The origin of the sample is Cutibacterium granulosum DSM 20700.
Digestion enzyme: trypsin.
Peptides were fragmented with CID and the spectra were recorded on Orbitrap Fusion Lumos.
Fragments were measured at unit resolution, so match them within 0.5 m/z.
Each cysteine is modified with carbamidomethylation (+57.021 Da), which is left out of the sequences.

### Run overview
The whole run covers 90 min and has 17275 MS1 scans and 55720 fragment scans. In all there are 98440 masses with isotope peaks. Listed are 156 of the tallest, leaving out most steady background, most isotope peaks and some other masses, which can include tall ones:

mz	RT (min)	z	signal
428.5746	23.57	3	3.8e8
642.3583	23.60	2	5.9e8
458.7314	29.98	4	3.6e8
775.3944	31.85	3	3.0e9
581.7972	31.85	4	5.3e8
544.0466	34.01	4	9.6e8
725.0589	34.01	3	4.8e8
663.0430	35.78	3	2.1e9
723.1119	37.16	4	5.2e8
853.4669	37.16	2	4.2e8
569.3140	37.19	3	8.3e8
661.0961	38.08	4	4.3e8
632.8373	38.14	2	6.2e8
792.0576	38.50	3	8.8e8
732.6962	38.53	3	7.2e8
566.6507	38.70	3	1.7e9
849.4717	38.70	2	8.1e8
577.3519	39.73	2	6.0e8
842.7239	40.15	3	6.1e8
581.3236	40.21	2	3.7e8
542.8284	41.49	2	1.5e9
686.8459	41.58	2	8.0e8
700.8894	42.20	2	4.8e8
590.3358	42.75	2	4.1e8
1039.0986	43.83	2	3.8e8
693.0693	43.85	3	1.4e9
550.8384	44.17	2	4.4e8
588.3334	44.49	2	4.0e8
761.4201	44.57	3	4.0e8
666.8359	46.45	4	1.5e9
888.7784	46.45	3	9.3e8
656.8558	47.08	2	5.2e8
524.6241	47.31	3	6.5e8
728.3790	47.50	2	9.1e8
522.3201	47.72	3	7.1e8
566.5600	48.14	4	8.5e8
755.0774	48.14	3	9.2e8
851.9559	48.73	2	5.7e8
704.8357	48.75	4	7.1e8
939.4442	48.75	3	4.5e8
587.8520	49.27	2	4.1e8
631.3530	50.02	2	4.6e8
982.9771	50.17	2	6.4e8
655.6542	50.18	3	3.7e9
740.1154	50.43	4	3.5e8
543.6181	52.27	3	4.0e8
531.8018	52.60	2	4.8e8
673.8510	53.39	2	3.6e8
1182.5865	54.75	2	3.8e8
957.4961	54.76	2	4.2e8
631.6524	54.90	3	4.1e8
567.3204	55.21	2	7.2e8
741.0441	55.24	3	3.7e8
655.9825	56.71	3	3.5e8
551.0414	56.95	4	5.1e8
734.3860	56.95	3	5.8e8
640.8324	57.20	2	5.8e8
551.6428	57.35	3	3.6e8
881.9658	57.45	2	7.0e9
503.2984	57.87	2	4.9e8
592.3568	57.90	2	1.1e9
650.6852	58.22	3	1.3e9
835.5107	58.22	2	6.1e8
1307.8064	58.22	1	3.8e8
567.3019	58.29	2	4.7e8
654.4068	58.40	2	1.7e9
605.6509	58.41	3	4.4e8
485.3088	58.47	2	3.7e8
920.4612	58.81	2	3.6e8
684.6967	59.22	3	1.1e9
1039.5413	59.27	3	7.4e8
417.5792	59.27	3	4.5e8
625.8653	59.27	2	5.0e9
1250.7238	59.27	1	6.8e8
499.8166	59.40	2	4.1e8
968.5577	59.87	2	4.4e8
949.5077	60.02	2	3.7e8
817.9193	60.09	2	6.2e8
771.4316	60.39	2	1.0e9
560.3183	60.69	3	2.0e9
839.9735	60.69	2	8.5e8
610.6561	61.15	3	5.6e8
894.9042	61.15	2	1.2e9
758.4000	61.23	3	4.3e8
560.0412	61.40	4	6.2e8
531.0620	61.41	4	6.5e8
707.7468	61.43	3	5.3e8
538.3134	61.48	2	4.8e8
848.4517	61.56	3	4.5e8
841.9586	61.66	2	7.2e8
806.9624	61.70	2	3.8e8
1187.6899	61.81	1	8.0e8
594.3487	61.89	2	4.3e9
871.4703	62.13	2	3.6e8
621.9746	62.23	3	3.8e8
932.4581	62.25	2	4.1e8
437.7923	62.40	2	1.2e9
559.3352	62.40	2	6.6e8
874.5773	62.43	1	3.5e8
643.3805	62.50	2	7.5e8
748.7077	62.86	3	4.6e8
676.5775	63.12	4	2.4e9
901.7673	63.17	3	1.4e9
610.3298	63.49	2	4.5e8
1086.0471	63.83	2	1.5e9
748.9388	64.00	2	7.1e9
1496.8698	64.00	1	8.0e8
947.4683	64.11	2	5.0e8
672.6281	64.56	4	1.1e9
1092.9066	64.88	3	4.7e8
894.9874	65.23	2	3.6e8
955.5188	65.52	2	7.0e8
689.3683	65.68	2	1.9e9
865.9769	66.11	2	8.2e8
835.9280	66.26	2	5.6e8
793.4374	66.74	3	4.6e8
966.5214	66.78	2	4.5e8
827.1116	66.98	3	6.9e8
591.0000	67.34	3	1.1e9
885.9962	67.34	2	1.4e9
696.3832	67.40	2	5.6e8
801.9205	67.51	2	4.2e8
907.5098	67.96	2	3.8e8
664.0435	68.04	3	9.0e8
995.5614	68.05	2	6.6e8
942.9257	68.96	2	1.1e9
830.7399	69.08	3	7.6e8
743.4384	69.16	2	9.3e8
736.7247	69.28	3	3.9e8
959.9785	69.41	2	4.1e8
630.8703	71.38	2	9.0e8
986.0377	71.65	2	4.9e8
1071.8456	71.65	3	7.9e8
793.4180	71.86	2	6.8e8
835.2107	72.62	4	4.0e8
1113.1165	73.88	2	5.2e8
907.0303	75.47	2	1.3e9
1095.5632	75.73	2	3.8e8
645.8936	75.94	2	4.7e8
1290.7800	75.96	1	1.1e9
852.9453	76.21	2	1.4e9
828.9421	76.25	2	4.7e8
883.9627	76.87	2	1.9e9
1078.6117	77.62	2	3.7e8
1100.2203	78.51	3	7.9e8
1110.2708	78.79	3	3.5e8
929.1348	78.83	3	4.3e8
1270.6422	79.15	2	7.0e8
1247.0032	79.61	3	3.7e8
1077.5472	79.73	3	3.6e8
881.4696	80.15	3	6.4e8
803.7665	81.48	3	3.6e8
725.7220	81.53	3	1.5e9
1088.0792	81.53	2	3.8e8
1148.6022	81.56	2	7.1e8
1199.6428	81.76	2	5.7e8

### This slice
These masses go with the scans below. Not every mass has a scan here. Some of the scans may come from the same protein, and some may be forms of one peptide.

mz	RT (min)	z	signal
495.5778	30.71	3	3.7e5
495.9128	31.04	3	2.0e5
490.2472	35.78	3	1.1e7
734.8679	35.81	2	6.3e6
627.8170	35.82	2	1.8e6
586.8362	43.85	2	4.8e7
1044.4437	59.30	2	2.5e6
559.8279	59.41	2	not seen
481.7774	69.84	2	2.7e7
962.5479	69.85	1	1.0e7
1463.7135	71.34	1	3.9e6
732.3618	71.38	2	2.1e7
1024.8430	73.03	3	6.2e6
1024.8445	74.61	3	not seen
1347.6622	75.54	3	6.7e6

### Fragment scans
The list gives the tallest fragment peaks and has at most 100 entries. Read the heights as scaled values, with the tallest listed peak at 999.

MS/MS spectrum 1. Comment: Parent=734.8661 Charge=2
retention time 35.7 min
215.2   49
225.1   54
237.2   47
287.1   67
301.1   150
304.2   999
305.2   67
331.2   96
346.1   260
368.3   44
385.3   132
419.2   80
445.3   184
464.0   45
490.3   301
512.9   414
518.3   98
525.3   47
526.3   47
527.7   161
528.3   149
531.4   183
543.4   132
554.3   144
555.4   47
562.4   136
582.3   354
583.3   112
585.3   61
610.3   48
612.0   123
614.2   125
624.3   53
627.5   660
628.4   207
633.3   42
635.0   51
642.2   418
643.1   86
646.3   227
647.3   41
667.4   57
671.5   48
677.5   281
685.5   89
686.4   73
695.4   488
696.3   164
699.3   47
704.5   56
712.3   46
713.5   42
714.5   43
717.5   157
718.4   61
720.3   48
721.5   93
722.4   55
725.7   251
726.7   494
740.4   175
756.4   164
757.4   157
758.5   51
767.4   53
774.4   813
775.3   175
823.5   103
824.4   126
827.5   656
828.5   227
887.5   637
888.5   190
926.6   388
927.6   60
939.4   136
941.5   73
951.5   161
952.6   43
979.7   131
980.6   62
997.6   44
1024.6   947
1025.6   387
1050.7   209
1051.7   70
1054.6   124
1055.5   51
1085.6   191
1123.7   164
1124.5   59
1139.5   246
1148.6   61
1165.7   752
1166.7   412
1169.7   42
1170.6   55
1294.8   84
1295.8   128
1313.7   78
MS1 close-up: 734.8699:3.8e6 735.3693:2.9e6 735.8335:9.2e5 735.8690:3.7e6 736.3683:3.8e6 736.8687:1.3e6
Call: DVMVHIQQVDER
ID confidence: 99%
Not ruled out: -
Source protein: Ribosomal silencing factor RsfS (rsfS, U1FA50)
Assigned peaks: y2 304.2, y3 419.2, y4 518.3, y5 646.3, y6 774.4, y7 887.5, y8 1024.6, y8++ 512.9, y9 1123.7, y9++ 562.4, b2 215.2, b3 346.1, b4 445.3, b5 582.3, b6 695.4, b7 823.5, b8 951.5, b9 1050.7, b10 1165.7, b11 1294.8, y2-NH3 287.1, y6-H2O 756.4, b10-NH3 1148.6, a5 554.3, a6 667.4, y11++ or b6-H2O 677.5, precursor-H2O++ 725.7, precursor-NH3++ 726.7, b5 M+1 583.3, y5 M+1 647.3, b6 M+1 696.3, y6 M+1 775.3, y7 M+1 888.5, b8 M+1 952.6, y8 M+1 1025.6, b9 M+1 1051.7, y9 M+1 1124.5, b10 M+1 1166.7

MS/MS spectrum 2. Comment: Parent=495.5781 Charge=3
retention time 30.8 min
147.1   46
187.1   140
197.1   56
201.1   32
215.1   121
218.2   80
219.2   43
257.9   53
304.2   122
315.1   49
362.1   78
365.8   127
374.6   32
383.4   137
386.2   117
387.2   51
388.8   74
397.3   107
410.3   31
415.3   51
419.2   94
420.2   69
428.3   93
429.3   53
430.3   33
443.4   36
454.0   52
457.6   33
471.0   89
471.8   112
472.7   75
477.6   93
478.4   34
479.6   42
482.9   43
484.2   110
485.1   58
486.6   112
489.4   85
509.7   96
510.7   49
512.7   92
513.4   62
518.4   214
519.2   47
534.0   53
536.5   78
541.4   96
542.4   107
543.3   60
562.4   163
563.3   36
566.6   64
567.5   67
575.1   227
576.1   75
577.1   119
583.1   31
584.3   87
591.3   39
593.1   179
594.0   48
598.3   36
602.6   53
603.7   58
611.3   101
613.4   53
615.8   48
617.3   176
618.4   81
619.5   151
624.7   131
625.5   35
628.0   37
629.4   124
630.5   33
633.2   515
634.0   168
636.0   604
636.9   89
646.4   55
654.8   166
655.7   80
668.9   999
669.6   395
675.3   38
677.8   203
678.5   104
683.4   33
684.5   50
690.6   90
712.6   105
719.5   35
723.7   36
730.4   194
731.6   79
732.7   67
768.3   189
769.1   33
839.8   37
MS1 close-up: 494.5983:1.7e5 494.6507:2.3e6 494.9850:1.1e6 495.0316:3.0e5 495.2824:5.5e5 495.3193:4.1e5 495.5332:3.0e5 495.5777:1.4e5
Against scan 1, the neutral mass is about 15.99 Da heavier. Shared peaks include that scan's b2, y2, y3, y4, y5, y8++ and y9++. Shifted by that mass: that scan's b3 to 362.1, b5 to 598.3.
Call: DVM[Oxidation]VHIQQVDER
ID confidence: 99%
Not ruled out: -
Source protein: Ribosomal silencing factor RsfS (rsfS, U1FA50)
Assigned peaks: y2 304.2, y3 419.2, y4 518.4, y5 646.4, y8++ 512.7, y9++ 562.4, y10++ 636.0, b2 215.1, b3 362.1, b5 598.3, b8++ 484.2, a2 187.1, y4 M+1 519.2

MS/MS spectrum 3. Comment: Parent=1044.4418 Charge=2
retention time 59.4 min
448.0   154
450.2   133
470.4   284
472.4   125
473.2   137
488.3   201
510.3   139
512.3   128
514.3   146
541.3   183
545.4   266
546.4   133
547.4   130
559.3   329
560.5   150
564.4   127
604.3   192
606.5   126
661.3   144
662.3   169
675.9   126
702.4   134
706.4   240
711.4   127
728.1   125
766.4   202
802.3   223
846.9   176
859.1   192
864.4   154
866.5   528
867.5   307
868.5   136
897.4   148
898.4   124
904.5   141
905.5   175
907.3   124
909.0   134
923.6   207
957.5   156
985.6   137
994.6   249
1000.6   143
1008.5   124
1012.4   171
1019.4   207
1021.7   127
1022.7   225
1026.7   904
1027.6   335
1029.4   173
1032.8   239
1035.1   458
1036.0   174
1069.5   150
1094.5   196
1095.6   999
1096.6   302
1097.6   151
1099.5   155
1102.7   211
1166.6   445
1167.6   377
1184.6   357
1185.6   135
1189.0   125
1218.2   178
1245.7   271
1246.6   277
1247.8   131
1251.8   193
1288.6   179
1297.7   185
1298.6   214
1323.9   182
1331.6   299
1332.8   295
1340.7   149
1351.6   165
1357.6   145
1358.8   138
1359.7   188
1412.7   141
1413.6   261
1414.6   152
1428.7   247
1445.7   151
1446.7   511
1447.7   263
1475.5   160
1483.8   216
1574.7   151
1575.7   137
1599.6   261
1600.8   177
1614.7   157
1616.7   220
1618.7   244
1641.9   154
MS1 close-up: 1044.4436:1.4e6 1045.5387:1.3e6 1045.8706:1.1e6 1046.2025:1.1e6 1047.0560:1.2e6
Call: DGSNVMADMATQCFAGNAAR selected as M+1
ID confidence: 95%
Not ruled out: -
Source protein: Urocanase C-terminal domain-containing protein (L860_05665, A0A9X5LU87)
Assigned peaks: y5 488.3, y6 559.3, y7 706.4, y8 866.5, y9 994.6, y10 1095.6, y11 1166.6, y12 1297.7, y13 1412.7, y14 1483.8, y15 1614.7, b5 473.2, b6 604.3, b15 1599.6, y5-H2O 470.4, b9-NH3 904.5, precursor-H2O++ 1035.1, y8 M+1 867.5, y10 M+1 1096.6, y11 M+1 1167.6

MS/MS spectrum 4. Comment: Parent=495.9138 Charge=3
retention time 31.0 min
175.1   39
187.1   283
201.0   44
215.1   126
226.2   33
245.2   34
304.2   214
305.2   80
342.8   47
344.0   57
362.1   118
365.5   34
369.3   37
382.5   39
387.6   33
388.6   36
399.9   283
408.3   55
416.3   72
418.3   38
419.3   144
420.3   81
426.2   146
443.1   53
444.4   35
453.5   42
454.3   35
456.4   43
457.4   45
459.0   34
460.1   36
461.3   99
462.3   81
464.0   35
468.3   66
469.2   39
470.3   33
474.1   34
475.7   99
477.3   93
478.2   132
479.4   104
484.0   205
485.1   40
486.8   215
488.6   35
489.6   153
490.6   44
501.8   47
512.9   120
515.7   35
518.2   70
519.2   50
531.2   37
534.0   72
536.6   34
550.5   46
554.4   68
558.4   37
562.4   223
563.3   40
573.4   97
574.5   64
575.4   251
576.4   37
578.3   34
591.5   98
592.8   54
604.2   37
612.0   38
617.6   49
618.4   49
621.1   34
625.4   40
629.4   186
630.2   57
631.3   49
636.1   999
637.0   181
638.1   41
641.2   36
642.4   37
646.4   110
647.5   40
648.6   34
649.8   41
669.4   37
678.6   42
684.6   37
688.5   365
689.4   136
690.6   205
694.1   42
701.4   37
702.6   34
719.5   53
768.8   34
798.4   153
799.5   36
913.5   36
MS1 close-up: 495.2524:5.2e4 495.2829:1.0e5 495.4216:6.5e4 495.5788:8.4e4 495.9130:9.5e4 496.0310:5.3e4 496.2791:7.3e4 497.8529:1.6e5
Call: DVM[Oxidation]VHIQQVDER selected as M+1
ID confidence: 99%
Not ruled out: -
Source protein: Ribosomal silencing factor RsfS (rsfS, U1FA50)
Assigned peaks: y1 175.1, y2 304.2, y3 419.3, y4 518.2, y5 646.4, y8++ 512.9, y9++ 562.4, y10++ 636.1, b2 215.1, b3 362.1, b4 461.3, b10++ 591.5, a2 187.1, b8-NH3++ or b8-H2O++ 475.7, precursor-H2O+++ 489.6, y5 M+1 647.5

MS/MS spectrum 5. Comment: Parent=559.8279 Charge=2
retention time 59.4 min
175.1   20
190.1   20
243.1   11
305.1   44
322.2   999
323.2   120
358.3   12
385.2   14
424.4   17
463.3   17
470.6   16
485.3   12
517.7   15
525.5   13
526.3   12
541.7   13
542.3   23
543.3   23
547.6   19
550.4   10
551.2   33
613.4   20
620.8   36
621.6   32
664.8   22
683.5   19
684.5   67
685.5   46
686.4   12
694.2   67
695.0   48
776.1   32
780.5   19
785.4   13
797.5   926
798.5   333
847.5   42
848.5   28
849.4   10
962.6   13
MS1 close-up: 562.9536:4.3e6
Call: RWILLDFR
ID confidence: 99%
Not ruled out: -
Source protein: Ribosomal silencing factor RsfS (rsfS, U1FA50)
Assigned peaks: y1 175.1, y2 322.2, b6 797.5, y2-NH3 305.1, b6 M+1 798.5

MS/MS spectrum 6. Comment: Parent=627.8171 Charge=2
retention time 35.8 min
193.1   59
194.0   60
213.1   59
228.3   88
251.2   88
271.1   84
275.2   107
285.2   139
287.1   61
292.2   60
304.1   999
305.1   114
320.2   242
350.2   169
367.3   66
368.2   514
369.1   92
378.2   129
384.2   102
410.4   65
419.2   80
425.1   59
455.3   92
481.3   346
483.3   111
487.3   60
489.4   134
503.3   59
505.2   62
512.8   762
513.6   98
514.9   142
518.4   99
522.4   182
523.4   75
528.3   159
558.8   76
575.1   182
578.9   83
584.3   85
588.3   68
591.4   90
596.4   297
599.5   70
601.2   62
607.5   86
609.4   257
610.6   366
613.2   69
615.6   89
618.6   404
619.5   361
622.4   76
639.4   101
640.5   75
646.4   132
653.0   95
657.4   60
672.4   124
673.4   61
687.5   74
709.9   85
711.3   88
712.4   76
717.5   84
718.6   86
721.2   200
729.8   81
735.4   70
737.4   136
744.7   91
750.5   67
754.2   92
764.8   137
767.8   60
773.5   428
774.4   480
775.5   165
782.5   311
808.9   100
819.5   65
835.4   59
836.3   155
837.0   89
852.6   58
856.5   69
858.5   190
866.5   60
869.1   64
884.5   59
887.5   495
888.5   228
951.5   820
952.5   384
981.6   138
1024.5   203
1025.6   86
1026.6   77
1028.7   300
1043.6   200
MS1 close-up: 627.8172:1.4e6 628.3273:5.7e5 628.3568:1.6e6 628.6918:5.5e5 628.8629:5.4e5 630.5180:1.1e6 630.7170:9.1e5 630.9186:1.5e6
Against scan 1, this peptide measures about 214.10 Da lighter. The two peak together, so the shorter may have broken off the longer in the ion source. Shared peaks include scan 1's y2, y3, y4, y5, y6, y7, y8 and y8++. Shifted by that mass: scan 1's b5 to 368.2 (b3 here), b6 to 481.3 (b4 here), b7 to 609.4 (b5 here), b8 to 737.4 (b6 here), b10 to 951.5 (b8 here).
Call: MVHIQQVDER
ID confidence: 99%
Not ruled out: -
Source protein: Ribosomal silencing factor RsfS (rsfS, U1FA50)
Assigned peaks: y2 304.1, y3 419.2, y4 518.4, y5 646.4, y6 774.4, y7 887.5, y8 1024.5, y8++ 512.8, b3 368.2, b4 481.3, b5 609.4, b6 737.4, b8 951.5, y2-NH3 287.1, b2-H2O 213.1, b3-H2O 350.2, b5-H2O 591.4, b7-NH3 819.5, precursor-H2O++ 618.6, b3 M+1 369.1, y6 M+1 775.5, y7 M+1 888.5, b8 M+1 952.5, y8 M+1 1025.6

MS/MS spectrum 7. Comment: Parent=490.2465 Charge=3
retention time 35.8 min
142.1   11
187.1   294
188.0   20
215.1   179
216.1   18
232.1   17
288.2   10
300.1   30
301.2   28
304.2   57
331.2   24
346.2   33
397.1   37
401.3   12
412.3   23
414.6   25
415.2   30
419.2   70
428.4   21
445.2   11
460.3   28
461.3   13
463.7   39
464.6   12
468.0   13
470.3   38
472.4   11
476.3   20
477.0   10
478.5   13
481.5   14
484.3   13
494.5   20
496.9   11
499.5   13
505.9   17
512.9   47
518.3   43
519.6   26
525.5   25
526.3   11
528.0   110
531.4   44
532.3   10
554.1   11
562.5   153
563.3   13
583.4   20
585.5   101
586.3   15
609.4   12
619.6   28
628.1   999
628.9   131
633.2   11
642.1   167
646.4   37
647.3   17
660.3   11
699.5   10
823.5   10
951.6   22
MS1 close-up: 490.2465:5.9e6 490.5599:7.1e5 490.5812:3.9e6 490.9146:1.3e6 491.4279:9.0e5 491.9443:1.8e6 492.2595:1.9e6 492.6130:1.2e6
Same neutral mass as scan 1, in a different charge state and at about the same time. Shared peaks include scan 1's b3, b8, y2, y3, y4, y5, y8++ and y9++.
Call: DVMVHIQQVDER
ID confidence: 99%
Not ruled out: -
Source protein: Ribosomal silencing factor RsfS (rsfS, U1FA50)
Assigned peaks: y2 304.2, y3 419.2, y4 518.3, y5 646.4, y8++ 512.9, y9++ 562.5, y10++ 628.1, b2 215.1, b3 346.2, b7++ 412.3, b8 951.6, b8++ 476.3, b10++ 583.4, a2 187.1, y5 M+1 647.3

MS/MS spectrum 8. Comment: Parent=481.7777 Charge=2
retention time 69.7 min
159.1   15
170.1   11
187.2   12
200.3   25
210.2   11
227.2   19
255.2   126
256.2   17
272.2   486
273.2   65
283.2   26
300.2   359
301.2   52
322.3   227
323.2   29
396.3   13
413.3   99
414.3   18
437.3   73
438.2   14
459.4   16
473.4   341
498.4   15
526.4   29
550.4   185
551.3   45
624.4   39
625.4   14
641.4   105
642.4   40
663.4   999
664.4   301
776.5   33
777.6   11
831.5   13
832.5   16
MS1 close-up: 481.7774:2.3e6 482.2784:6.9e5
Call: WILLDFR
ID confidence: 99%
Not ruled out: -
Source protein: Ribosomal silencing factor RsfS (rsfS, U1FA50)
Assigned peaks: y2 322.3, y3 437.3, y4 550.4, y5 663.4, y6 776.5, b2 300.2, b3 413.3, b4 526.4, b5 641.4, b2-NH3 283.2, b5-NH3 624.4, a2 272.2, b3 M+1 414.3, y3 M+1 438.2, y4 M+1 551.3, b5-NH3 M+1 625.4, b5 M+1 642.4, y5 M+1 664.4, y6 M+1 777.6

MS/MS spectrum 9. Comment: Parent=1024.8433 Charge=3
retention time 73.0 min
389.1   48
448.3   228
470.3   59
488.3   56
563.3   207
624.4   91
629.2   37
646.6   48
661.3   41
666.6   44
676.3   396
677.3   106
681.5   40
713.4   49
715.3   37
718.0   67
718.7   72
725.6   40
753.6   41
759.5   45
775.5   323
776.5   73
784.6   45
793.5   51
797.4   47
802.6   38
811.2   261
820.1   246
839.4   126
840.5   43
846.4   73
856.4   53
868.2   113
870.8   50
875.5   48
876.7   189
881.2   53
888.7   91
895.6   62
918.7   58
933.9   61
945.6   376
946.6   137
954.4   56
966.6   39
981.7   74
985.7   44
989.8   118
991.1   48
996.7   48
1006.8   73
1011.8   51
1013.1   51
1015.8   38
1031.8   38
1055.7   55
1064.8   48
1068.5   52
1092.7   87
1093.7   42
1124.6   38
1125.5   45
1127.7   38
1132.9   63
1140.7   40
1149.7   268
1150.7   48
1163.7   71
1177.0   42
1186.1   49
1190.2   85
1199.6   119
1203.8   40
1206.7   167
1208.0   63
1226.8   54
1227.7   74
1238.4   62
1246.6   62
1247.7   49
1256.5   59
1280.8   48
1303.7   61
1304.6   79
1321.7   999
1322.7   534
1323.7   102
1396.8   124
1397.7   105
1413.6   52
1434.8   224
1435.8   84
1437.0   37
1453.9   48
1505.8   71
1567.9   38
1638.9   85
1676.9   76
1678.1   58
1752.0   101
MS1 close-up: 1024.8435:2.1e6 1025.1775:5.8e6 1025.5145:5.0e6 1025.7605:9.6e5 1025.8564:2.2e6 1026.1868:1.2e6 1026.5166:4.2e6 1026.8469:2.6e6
Call: GMSLVTLHN[Deamidated]GGGTGIGNAIN[Deamidated]GGFGLVLDGSER
ID confidence: 95%
Not ruled out: -
Source protein: Urocanase C-terminal domain-containing protein (L860_05665, A0A9X5LU87)
Assigned peaks: y4 448.3, y5 563.3, y6 676.3, y7 775.5, y8 888.7, y9 945.6, y10 1092.7, y11 1149.7, y12 1206.7, y13 1321.7, y14 1434.8, y15 1505.8, y17 1676.9, y22++ 1031.8, y25++ 1186.1, b5 488.3, b11 1068.5, b13 1226.8, b15 1396.8, b17 1567.9, b17++ 784.6, b18 1638.9, b18++ 820.1, b19 1752.0, b19++ 876.7, b26++ 1199.6, y13-H2O 1303.7, b5-H2O 470.3, b26-H2O++ 1190.2, b8 or y17++ 839.4, y6 M+1 677.3, y7 M+1 776.5, y9 M+1 946.6, y10 M+1 1093.7, y11 M+1 1150.7, y13 M+1 1322.7, b15 M+1 1397.7

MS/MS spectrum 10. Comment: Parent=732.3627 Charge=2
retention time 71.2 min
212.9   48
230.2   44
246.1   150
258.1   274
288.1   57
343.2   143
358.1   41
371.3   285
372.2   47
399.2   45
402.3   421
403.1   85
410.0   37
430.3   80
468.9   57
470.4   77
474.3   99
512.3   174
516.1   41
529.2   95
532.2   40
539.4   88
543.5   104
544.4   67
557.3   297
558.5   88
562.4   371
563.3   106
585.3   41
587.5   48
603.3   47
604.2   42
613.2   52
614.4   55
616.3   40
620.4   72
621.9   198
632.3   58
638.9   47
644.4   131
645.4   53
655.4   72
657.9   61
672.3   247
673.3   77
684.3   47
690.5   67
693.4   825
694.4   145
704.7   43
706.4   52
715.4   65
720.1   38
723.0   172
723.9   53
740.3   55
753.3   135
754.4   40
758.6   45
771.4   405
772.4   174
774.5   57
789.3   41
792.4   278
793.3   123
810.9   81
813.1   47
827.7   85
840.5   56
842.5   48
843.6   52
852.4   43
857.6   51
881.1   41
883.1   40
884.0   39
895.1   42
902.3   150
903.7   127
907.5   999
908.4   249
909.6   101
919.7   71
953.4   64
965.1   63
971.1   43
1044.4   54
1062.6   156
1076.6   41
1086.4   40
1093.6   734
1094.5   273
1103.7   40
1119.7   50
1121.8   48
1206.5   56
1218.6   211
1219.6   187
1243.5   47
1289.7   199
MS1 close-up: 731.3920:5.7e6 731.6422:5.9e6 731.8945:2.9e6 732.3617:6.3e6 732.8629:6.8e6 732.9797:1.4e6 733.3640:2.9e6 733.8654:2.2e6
Call: SGLLWDVMCGVAR
ID confidence: 99%
Not ruled out: -
Source protein: Urocanase C-terminal domain-containing protein (L860_05665, A0A9X5LU87)
Assigned peaks: y2 246.1, y4 402.3, y5 562.4, y6 693.4, y7 792.4, y8 907.5, y9 1093.6, b3 258.1, b4 371.3, b5 557.3, b6 672.3, b7 771.4, b9 1062.6, b11 1218.6, b12 1289.7, y7-H2O 774.5, y9-NH3 1076.6, b5-H2O 539.4, b7-H2O 753.3, a3 230.2, a4 343.2, a5 529.2, a6 644.4, b4 M+1 372.2, y4 M+1 403.1, b5 M+1 558.5, y5 M+1 563.3, b6 M+1 673.3, y6 M+1 694.4, b7-H2O M+1 754.4, b7 M+1 772.4, y7 M+1 793.3, y8 M+1 908.4, y9 M+1 1094.5, b11 M+1 1219.6

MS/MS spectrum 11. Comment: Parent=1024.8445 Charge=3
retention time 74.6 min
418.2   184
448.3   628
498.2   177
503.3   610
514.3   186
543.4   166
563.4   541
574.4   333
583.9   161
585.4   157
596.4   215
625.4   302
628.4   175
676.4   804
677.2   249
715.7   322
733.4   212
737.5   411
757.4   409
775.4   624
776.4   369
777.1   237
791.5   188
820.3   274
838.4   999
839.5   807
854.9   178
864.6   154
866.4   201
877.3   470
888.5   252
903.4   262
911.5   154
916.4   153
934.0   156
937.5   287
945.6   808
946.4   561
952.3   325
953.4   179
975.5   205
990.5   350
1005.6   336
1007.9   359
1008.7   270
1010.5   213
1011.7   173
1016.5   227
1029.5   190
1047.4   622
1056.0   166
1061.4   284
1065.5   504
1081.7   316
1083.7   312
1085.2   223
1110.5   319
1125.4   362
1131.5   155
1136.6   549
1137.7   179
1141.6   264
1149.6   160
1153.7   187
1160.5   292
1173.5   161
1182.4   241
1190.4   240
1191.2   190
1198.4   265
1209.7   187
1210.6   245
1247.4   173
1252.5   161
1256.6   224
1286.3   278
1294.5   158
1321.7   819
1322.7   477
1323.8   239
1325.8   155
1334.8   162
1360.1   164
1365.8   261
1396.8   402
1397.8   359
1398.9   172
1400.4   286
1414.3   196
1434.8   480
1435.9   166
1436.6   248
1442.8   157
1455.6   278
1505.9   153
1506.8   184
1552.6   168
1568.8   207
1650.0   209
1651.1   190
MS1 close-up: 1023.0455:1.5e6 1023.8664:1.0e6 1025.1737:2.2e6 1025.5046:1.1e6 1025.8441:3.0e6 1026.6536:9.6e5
The same precursor as scan 9, but 2 min later. The peaks in common include that scan's y6, y7, y8, y9, y11, y13, y14 and y15.
Call: GMSLVTLHN[Deamidated]GGGTGIGNAIN[Deamidated]GGFGLVLDGSER
ID confidence: 60%
Not ruled out: GMSLVTLHNGGGTGIGNAIN[Deamidated]GGFGLVLDGSER selected as M+1 - 20%; GMSLVTLHNGGGTGIGN[Deamidated]AIN[Deamidated]GGFGLVLDGSER - 10%
Source protein: Urocanase C-terminal domain-containing protein (L860_05665, A0A9X5LU87)
Assigned peaks under the best match: y4 448.3, y5 563.4, y6 676.4, y7 775.4, y8 888.5, y9 945.6, y11 1149.6, y13 1321.7, y14 1434.8, y15 1505.9, y30++ 1442.8, b15 1396.8, b20++ 934.0, b9-NH3 937.5, b13-NH3 1209.7, y6 M+1 677.2, y7 M+1 776.4, y9 M+1 946.4, y13 M+1 1322.7, b15 M+1 1397.8, y14 M+1 1435.9

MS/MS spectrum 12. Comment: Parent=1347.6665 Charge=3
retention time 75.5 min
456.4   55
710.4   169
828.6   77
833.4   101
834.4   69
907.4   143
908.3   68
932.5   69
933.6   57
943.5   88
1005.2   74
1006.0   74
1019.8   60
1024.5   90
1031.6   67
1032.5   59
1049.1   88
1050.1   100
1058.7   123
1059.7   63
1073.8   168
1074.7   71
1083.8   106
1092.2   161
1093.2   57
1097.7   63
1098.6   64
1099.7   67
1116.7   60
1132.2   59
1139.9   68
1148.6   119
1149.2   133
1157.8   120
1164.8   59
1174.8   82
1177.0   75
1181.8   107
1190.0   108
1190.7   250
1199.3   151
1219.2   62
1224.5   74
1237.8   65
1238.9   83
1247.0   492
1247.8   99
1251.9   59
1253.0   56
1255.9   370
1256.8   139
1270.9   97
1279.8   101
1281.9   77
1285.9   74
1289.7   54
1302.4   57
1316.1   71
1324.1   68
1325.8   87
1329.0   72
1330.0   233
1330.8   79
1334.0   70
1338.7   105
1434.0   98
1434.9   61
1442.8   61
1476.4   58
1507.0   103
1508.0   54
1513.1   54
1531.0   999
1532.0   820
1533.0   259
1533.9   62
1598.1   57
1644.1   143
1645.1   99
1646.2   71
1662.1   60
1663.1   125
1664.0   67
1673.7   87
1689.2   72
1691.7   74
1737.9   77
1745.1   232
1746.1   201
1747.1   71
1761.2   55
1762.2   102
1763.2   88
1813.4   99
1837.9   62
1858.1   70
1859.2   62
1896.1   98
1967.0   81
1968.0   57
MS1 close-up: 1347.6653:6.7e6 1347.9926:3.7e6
Call: NDHSIETATEFN[Deamidated]QEHDDAQITLPYLVDDALIDGLVK
ID confidence: 55%
Not ruled out: NDHSIETATEFNQ[Deamidated]EHDDAQITLPYLVDDALIDGLVK - 15%; NDHSIETATEFNQEHDDAQ[Deamidated]ITLPYLVDDALIDGLVK - 15%
Source protein: Urocanase C-terminal domain-containing protein (L860_05665, A0A9X5LU87)
Assigned peaks under the best match: y8 828.6, y9 943.5, y10 1058.7, y11 1157.8, y12 1270.9, y14 1531.0, y15 1644.1, y16 1745.1, y17 1858.1, y30++ 1673.7, y33++ 1837.9, b10 1098.6, b20++ 1149.2, b22++ 1255.9, b25++ 1442.8, b32++ 1813.4, b19-H2O++ 1083.8, b22-H2O++ 1247.0, b21-H2O++ or y32-H2O+++ 1190.7, y13 or b25-H2O++ 1434.0, y10 M+1 1059.7, y14 M+1 1532.0, y15 M+1 1645.1, y16 M+1 1746.1, y17 M+1 1859.2

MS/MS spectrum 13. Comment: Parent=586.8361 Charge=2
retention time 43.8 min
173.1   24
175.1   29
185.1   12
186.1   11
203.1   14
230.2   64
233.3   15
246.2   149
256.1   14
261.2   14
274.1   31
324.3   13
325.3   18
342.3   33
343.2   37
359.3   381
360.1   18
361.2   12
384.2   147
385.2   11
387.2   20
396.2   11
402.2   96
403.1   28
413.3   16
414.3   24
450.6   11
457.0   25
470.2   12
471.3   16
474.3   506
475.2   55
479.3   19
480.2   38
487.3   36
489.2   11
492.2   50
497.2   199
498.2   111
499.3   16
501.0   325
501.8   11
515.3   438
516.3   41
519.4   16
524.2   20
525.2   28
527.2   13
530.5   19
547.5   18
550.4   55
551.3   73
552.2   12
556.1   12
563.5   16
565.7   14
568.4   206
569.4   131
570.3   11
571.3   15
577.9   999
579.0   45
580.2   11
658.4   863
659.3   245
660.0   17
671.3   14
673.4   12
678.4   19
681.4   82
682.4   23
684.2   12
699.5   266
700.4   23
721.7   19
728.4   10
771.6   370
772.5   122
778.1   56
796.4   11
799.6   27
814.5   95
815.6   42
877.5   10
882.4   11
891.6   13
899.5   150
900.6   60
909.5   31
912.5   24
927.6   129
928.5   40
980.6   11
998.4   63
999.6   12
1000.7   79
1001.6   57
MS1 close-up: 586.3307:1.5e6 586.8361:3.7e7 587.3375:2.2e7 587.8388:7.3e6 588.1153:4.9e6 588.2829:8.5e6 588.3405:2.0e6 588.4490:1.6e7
Call: TATQLAIDIAR
ID confidence: 99%
Not ruled out: -
Source protein: Ribosomal silencing factor RsfS (rsfS, U1FA50)
Assigned peaks: y1 175.1, y3 359.3, y4 474.3, y6 658.4, y7 771.6, y8 899.5, y9 1000.7, y9++ 501.0, b2 173.1, b3 274.1, b4 402.2, b5 515.3, b7 699.5, b8 814.5, b9 927.6, b10 998.4, y3-NH3 342.3, b4-H2O 384.2, b5-H2O 497.2, b6-H2O 568.4, b7-H2O 681.4, b9-H2O 909.5, a5 487.3, y2 or a3 246.2, precursor-H2O++ 577.9, y3 M+1 360.1, b4 M+1 403.1, y4 M+1 475.2, b5 M+1 516.3, y6 M+1 659.3, b7 M+1 700.4, y7 M+1 772.5, b8 M+1 815.6, y8 M+1 900.6, b9 M+1 928.5, b10 M+1 999.6, y9 M+1 1001.6

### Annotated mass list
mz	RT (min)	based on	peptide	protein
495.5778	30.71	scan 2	DVM[Oxidation]VHIQQVDER	rsfS
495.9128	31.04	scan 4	DVM[Oxidation]VHIQQVDER selected as M+1	rsfS
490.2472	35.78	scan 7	DVMVHIQQVDER	rsfS
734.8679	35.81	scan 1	DVMVHIQQVDER	rsfS
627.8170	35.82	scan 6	MVHIQQVDER	rsfS
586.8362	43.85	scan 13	TATQLAIDIAR	rsfS
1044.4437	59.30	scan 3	DGSNVMADMATQCFAGNAAR selected as M+1	Urocanase C-terminal domain-containing protein (A0A9X5LU87)
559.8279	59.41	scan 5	RWILLDFR	rsfS
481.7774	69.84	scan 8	WILLDFR	rsfS
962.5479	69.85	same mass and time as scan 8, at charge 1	WILLDFR	rsfS
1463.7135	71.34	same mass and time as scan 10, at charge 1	SGLLWDVMCGVAR	Urocanase C-terminal domain-containing protein (A0A9X5LU87)
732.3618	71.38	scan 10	SGLLWDVMCGVAR	Urocanase C-terminal domain-containing protein (A0A9X5LU87)
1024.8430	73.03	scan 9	GMSLVTLHN[Deamidated]GGGTGIGNAIN[Deamidated]GGFGLVLDGSER	Urocanase C-terminal domain-containing protein (A0A9X5LU87)
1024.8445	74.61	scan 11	GMSLVTLHN[Deamidated]GGGTGIGNAIN[Deamidated]GGFGLVLDGSER (modification uncertain)	Urocanase C-terminal domain-containing protein (A0A9X5LU87)
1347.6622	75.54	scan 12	NDHSIETATEFN[Deamidated]QEHDDAQITLPYLVDDALIDGLVK (uncertain)	Urocanase C-terminal domain-containing protein (A0A9X5LU87)

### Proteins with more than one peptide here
- Scans 1, 2, 4, 5, 6, 7, 8 and 13: 5 peptides of Ribosomal silencing factor RsfS (rsfS, U1FA50). These scans cover residues 2-12 and 80-99 of its 173 residues.
- Scans 3, 9, 10, 11 and 12: 4 peptides of Urocanase C-terminal domain-containing protein (L860_05665, A0A9X5LU87). These scans cover residues 9-60, 67-79 and 85-120 of its 120 residues.